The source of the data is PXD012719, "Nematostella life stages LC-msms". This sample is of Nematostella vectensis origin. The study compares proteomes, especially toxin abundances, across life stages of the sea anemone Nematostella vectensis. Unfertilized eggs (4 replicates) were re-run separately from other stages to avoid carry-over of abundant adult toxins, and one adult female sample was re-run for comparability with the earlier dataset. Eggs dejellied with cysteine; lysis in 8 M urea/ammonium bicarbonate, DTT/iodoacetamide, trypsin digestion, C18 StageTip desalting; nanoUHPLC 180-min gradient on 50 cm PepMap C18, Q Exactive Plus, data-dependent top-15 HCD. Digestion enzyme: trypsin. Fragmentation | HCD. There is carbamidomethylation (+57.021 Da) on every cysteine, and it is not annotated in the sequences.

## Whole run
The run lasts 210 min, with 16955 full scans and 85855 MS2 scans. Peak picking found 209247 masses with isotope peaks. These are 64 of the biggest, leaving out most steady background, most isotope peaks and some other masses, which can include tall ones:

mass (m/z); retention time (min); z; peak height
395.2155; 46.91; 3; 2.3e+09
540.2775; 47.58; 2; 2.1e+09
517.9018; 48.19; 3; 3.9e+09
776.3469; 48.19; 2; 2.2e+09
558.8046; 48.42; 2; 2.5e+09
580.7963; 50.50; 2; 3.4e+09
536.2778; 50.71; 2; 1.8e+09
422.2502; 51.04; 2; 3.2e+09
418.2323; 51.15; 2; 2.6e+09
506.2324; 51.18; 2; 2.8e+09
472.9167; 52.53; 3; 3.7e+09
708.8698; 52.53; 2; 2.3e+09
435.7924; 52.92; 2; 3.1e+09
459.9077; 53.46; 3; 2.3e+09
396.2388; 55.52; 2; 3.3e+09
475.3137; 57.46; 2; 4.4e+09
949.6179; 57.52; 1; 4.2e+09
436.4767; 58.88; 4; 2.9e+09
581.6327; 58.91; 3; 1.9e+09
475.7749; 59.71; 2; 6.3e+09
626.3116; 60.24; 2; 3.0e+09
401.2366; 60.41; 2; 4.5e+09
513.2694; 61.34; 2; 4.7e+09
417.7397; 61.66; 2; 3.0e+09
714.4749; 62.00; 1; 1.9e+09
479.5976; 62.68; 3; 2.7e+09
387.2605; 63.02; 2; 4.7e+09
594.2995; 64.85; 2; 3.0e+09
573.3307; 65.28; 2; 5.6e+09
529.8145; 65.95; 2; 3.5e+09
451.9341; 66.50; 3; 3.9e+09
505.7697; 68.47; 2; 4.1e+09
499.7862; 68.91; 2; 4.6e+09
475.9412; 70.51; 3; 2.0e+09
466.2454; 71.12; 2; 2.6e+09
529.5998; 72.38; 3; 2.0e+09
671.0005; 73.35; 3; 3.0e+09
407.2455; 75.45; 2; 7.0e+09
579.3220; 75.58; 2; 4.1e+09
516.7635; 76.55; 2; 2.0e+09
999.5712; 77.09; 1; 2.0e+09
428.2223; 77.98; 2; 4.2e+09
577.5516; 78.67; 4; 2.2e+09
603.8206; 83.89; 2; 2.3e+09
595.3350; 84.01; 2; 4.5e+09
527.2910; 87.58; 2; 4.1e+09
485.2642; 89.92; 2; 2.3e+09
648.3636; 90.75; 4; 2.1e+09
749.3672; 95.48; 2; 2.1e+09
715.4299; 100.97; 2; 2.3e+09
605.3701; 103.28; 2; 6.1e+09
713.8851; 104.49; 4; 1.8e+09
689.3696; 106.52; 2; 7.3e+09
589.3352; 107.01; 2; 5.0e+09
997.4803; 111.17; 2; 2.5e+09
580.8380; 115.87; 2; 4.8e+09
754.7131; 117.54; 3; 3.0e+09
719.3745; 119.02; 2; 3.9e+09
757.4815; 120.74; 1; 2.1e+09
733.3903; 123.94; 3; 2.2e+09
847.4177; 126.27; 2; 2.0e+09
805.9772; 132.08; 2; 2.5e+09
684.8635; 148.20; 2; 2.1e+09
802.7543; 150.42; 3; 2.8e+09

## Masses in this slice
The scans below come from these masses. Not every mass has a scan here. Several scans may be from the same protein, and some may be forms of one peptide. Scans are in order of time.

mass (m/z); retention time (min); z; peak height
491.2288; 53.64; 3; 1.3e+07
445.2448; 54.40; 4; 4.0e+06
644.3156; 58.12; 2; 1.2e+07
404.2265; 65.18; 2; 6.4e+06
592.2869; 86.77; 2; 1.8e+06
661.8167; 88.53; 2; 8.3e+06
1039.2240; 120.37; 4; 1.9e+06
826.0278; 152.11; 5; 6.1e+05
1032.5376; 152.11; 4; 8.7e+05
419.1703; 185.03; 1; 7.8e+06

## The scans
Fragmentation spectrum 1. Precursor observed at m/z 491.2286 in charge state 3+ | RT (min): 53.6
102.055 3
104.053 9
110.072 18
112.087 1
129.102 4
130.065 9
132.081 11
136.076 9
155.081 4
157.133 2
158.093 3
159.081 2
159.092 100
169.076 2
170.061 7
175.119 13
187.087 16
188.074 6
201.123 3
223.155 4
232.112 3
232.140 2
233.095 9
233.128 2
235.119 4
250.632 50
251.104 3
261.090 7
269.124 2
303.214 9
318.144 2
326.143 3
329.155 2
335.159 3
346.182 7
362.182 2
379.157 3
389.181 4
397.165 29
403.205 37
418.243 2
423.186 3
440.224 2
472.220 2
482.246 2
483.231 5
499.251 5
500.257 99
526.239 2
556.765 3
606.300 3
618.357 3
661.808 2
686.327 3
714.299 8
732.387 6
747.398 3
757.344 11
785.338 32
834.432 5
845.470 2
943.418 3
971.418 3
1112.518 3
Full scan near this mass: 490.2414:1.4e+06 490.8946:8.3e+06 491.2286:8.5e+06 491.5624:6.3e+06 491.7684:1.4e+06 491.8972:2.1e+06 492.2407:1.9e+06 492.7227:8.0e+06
Ion assignments: 175.119 = y1 +R | 303.214 = y2 +K | 418.243 = y3 +D | 618.357 = y5 +TV | 747.398 = y6 +E | 834.432 = y7 +S | 499.251 = y8^2 +Y | 1112.518 = y9 +D | 556.765 = y9^2 | 606.300 = y10^2 +V | 261.090 = b2 +ME | 158.093 = y1-NH3 | 661.808 = y11-H2O^2 | 233.095 = a2 | 102.055 = imm. E | 104.053 = imm. M | 112.087 = imm. R-NH3 | 136.076 = imm. Y
Putative peptide: MEVDYSETVDKR - 0.90
From: PCI domain-containing protein (NEMVEDRAFT_v1g113443, A7SCN9)

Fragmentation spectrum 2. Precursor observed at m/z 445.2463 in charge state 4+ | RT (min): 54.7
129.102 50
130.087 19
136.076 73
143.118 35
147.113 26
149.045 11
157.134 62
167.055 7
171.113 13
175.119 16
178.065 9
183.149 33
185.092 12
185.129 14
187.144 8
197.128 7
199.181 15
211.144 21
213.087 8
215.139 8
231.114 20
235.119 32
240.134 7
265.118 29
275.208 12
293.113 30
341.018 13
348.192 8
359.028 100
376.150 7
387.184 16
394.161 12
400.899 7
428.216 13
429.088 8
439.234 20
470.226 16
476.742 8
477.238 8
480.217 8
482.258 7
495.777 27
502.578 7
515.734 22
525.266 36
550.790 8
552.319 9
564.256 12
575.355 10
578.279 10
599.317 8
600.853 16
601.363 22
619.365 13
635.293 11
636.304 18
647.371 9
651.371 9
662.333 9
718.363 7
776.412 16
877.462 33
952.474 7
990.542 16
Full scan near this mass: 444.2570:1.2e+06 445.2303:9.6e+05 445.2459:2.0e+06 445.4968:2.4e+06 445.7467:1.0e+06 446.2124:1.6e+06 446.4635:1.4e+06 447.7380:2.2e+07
Ion assignments: 147.113 = y1 +K | 275.208 = y2 +K | 647.371 = y5 +DKE | 776.412 = y6 +E | 877.462 = y7 +T | 439.234 = y7^2 | 990.542 = y8 +I | 495.777 = y8^2 | 552.319 = y9^2 +I | 400.899 = y10^3 +P | 651.371 = y11^2 +T | 185.129 = b2 +AI | 348.192 = b3 +Y | 477.238 = b4 +E | 578.279 = b5 +T | 129.102 = y1-H2O | 130.087 = y1-NH3 | 157.134 = a2 | 376.150 = internal YET-H2O | 394.161 = internal YET | 136.076 = imm. Y
Putative peptide: AIYETPIITEDKEKK - 0.99
From: PCI domain-containing protein (NEMVEDRAFT_v1g113443, A7SCN9)

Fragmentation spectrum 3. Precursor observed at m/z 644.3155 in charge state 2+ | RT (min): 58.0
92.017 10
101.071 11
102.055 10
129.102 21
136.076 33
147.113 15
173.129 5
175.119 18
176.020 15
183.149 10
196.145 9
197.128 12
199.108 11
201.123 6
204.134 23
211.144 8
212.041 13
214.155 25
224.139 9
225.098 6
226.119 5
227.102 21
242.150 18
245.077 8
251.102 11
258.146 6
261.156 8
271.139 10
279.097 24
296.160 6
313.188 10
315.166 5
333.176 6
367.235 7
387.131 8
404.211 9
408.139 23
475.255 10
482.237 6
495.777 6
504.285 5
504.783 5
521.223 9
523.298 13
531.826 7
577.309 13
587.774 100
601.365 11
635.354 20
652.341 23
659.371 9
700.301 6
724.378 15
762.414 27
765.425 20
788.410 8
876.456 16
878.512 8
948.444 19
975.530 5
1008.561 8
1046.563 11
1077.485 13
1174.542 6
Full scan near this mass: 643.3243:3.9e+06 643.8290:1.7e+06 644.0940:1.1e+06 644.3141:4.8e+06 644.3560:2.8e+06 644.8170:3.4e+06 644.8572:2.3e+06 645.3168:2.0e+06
Ion assignments: 147.113 = y1 +K | 204.134 = y2 +G | 333.176 = y3 +E | 404.211 = y4 +A | 475.255 = y5 +A | 659.371 = y7 +AL | 788.410 = y8 +E | 948.444 = y9 +C | 1077.485 = y10 +E | 1174.542 = y11 +P | 587.774 = y11^2 | 211.144 = b2 +IP | 700.301 = b6 | 129.102 = y1-H2O | 315.166 = y3-H2O | 183.149 = a2 | 387.131 = internal PEC | 102.055 = imm. E
Putative peptide: IPECEALAAEGK - 0.99
From: PCI domain-containing protein (NEMVEDRAFT_v1g113443, A7SCN9)

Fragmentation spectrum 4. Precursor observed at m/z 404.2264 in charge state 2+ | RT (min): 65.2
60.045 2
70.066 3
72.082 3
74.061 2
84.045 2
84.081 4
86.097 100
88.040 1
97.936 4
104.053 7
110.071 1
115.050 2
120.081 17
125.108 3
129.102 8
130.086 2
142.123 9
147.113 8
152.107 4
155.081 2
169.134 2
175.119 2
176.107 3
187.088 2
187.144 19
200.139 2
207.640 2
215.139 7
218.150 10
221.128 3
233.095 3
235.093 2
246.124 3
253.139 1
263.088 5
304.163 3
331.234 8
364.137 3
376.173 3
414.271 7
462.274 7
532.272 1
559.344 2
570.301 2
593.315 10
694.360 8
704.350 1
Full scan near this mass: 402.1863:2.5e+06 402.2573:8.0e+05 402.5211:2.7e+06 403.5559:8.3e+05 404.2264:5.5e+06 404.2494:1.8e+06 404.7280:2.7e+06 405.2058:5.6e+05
Ion assignments: 147.113 = y1 +K | 218.150 = y2 +A | 331.234 = y3 +L | 462.274 = y4 +M | 593.315 = y5 +M | 694.360 = y6 +T | 215.139 = b2 +LT | 129.102 = y1-H2O | 130.086 = y1-NH3 | 200.139 = y2-H2O | 187.144 = a2 | 233.095 = internal TM | 235.093 = internal MM-CO | 263.088 = internal MM | 364.137 = internal TMM | 376.173 = internal MML | 74.061 = imm. T | 84.081 = imm. K-NH3 | 86.097 = imm. L/I | 104.053 = imm. M
Putative peptide: LTMMLAK - 0.99
From: PCI domain-containing protein (NEMVEDRAFT_v1g113443, A7SCN9)

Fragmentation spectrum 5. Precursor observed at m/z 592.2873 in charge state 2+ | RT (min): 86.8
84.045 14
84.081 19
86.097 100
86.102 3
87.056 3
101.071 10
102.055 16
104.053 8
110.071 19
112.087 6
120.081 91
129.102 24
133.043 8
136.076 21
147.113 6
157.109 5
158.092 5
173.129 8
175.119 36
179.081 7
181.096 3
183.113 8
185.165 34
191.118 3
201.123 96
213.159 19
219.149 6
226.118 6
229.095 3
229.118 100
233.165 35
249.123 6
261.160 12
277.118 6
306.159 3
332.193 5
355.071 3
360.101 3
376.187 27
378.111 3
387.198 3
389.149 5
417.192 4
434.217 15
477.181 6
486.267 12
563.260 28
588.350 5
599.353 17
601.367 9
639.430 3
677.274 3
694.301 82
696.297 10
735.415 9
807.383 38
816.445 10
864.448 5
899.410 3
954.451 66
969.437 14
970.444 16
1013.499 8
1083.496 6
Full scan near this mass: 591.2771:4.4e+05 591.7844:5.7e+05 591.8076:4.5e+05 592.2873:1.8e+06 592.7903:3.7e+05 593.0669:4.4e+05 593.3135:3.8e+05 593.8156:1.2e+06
Ion assignments: 175.119 = y1 +R | 306.159 = y2 +M | 434.217 = y3 +Q | 563.260 = y4 +E | 694.301 = y5 +M | 807.383 = y6 +I | 954.451 = y7 +F | 1083.496 = y8 +E | 229.118 = b2 +VE | 376.187 = b3 +F | 157.109 = y1-H2O | 158.092 = y1-NH3 | 417.192 = y3-NH3 | 677.274 = y5-NH3 | 201.123 = a2 | 233.165 = internal FI-CO | 249.123 = internal EF-CO | 261.160 = internal FI | 277.118 = internal EF | 389.149 = internal MEQ | 84.045 = imm. E-H2O | 86.097 = imm. L/I | 101.071 = imm. Q | 102.055 = imm. E | 104.053 = imm. M | 112.087 = imm. R-NH3 | 120.081 = imm. F
Putative peptide: VEFIMEQMR isolated at M+1 - 0.99
From: PCI domain-containing protein (NEMVEDRAFT_v1g113443, A7SCN9)

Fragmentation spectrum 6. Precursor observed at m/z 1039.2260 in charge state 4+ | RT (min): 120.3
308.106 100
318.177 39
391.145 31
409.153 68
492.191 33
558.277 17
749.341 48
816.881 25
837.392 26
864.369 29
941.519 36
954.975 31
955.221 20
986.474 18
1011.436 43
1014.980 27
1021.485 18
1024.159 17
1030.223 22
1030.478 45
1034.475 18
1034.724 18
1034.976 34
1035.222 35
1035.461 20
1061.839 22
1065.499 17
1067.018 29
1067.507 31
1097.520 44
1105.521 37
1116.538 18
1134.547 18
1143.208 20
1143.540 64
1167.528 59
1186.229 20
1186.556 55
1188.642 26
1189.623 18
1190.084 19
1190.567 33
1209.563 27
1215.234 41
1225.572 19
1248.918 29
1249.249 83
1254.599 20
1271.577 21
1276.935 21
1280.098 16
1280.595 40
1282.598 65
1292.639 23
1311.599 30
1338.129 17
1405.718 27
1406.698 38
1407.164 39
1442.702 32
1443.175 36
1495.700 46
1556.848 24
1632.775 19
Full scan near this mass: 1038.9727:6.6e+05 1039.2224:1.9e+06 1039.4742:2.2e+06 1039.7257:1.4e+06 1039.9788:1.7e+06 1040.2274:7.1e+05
Ion assignments: 318.177 = y3 +NGK | 749.341 = y7 | 864.369 = y8 +D | 1011.436 = y9 +F | 1167.528 = y11 +GV | 1495.700 = y15 | 1632.775 = y16 +H | 816.881 = y16^2 | 986.474 = y19^2 +PEL | 1014.980 = y20^2 +G | 1338.129 = y25^2 | 1061.839 = y29^3 | 1105.521 = y30^3 +M | 1143.208 = y31^3 +L | 1186.229 = y32^3 +E | 1215.234 = y33^3 +S | 1248.918 = y34^3 +T | 1282.598 = y35^3 +T | 308.106 = b2 +CF | 409.153 = b3 +T | 1280.098 = y24-NH3^2 | 391.145 = b3-H2O | 492.191 = b4-H2O | 1034.475 = precursor-H2O^4 | 1034.724 = precursor-NH3^4 | 1034.976 = precursor-NH3^4 iso1 | 1035.222 = precursor-NH3^4 iso2 | 1143.540 = y31^3 iso1 | 1186.556 = y32^3 iso1 | 1249.249 = y34^3 iso1 | 1280.595 = y24-NH3^2 iso1
Putative peptide: CFTTSELMNWAHVQQQYGPELHGSALGVFDTNTDNGK isolated at M+1 - 0.90; else CFTTSELMN[+0.9840]WAHVQQQYGPELHGSALGVFDTNTDNGK - 0.05
From: PCI domain-containing protein (NEMVEDRAFT_v1g113443, A7SCN9)

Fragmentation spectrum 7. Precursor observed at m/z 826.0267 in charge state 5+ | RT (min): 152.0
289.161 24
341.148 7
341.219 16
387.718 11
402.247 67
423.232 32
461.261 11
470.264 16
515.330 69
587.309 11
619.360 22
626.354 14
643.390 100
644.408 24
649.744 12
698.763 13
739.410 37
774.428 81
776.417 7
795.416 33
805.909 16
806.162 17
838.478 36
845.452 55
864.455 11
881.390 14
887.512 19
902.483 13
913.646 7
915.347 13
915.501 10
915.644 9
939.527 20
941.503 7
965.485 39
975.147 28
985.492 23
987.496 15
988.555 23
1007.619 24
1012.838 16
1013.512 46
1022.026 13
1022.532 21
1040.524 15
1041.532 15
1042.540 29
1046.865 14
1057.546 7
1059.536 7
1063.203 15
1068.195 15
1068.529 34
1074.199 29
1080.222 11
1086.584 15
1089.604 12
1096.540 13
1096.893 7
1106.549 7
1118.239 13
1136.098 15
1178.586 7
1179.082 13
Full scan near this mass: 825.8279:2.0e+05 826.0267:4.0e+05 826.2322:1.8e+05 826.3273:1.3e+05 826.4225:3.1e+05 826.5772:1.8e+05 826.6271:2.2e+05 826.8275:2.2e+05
Ion assignments: 289.161 = y2 +NR | 402.247 = y3 +L | 515.330 = y4 +L | 643.390 = y5 +Q | 774.428 = y6 +M | 387.718 = y6^2 | 887.512 = y7 +L | 988.555 = y8 +T | 1089.604 = y9 +T | 864.455 = y14^2 | 1042.540 = y17^2 +LNE | 1063.203 = y27^3 | 1096.893 = y28^3 +T | 739.410 = b7 | 838.478 = b8 +V | 939.527 = b9 +T | 470.264 = b9^2 | 1086.584 = b10 +F | 587.309 = b11^2 +S | 795.416 = b15^2 | 965.485 = b18^2 +PNE | 1022.026 = b19^2 +I | 1046.865 = b28^3 | 1118.239 = b30^3 +TL | 626.354 = y5-NH3 | 461.261 = b9-H2O^2 | 1013.512 = b19-NH3^2 | 341.148 = internal PNE | 341.219 = internal ILN | 1022.532 = b19^2 iso1
Putative peptide: IDRPSGIVTFSSNKSPNEILNEWSHN[+0.9840]LTTLMQLLNR - 0.40; else IDRPSGIVTFSSNKSPNEILN[+0.9840]EWSHNLTTLMQLLNR - 0.30; else IDRPSGIVTFSSNKSPNEILNEWSHNLTTLMQLLNR isolated at M+1 - 0.10
From: PCI domain-containing protein (NEMVEDRAFT_v1g113443, A7SCN9), if the peptide is right

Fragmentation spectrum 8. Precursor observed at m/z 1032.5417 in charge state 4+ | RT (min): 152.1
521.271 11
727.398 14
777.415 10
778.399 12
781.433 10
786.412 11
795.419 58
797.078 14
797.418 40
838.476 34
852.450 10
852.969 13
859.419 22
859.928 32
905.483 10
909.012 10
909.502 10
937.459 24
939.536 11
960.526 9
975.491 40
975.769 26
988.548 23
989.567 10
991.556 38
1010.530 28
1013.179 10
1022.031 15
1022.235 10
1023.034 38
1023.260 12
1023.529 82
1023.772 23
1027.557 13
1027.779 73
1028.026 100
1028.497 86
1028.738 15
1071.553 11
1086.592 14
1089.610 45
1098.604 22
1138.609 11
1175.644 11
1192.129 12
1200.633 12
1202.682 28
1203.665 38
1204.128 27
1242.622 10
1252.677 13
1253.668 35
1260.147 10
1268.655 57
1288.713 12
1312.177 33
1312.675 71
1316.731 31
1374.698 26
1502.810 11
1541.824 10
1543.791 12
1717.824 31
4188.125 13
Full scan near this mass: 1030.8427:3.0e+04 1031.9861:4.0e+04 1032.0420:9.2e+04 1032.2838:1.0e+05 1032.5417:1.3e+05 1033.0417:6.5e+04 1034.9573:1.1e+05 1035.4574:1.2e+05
Ion assignments: 988.548 = y8 | 1089.610 = y9 +T | 1202.682 = y10 +L | 1316.731 = y11 +N | 727.398 = y12^2 +H | 1098.604 = y18^2 | 1268.655 = y21^2 +PNE | 1312.177 = y22^2 +S | 838.476 = b8 | 939.536 = b9 +T | 1086.592 = b10 +F | 1374.698 = b13 +SSN | 1502.810 = b14 +K | 795.419 = b15^2 +S | 1022.031 = b19^2 | 1260.147 = y21-NH3^2 | 786.412 = b15-H2O^2 | 1027.779 = precursor-NH3^4 | 1028.026 = precursor-NH3^4 iso1 | 1312.675 = y22^2 iso1
Putative peptide: IDRPSGIVTFSSNKSPNEILNEWSHNLTTLMQLLNR isolated at M+2 - 0.90
From: PCI domain-containing protein (NEMVEDRAFT_v1g113443, A7SCN9)

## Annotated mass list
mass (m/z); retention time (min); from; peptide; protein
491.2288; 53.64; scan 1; MEVDYSETVDKR; PCI domain-containing protein (A7SCN9)
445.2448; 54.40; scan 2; AIYETPIITEDKEKK; PCI domain-containing protein (A7SCN9)
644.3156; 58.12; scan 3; IPECEALAAEGK; PCI domain-containing protein (A7SCN9)
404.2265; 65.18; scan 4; LTMMLAK; PCI domain-containing protein (A7SCN9)
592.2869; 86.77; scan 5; VEFIMEQMR isolated at M+1; PCI domain-containing protein (A7SCN9)
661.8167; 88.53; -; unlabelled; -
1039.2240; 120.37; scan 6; CFTTSELMNWAHVQQQYGPELHGSALGVFDTNTDNGK isolated at M+1; PCI domain-containing protein (A7SCN9)
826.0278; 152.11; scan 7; IDRPSGIVTFSSNKSPNEILNEWSHN[+0.9840]LTTLMQLLNR (only a guess); PCI domain-containing protein (A7SCN9), if the peptide is right
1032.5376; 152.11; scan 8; IDRPSGIVTFSSNKSPNEILNEWSHNLTTLMQLLNR isolated at M+2; PCI domain-containing protein (A7SCN9)
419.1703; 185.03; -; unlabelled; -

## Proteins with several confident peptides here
- Scans 1, 2, 3, 4, 5, 6 and 8: 7 peptides of PCI domain-containing protein (NEMVEDRAFT_v1g113443, A7SCN9). These scans cover residues 8-31, 137-143, 176-184, 242-256, 301-337 and 395-430 of its 446 residues. Scan 7 may belong here too.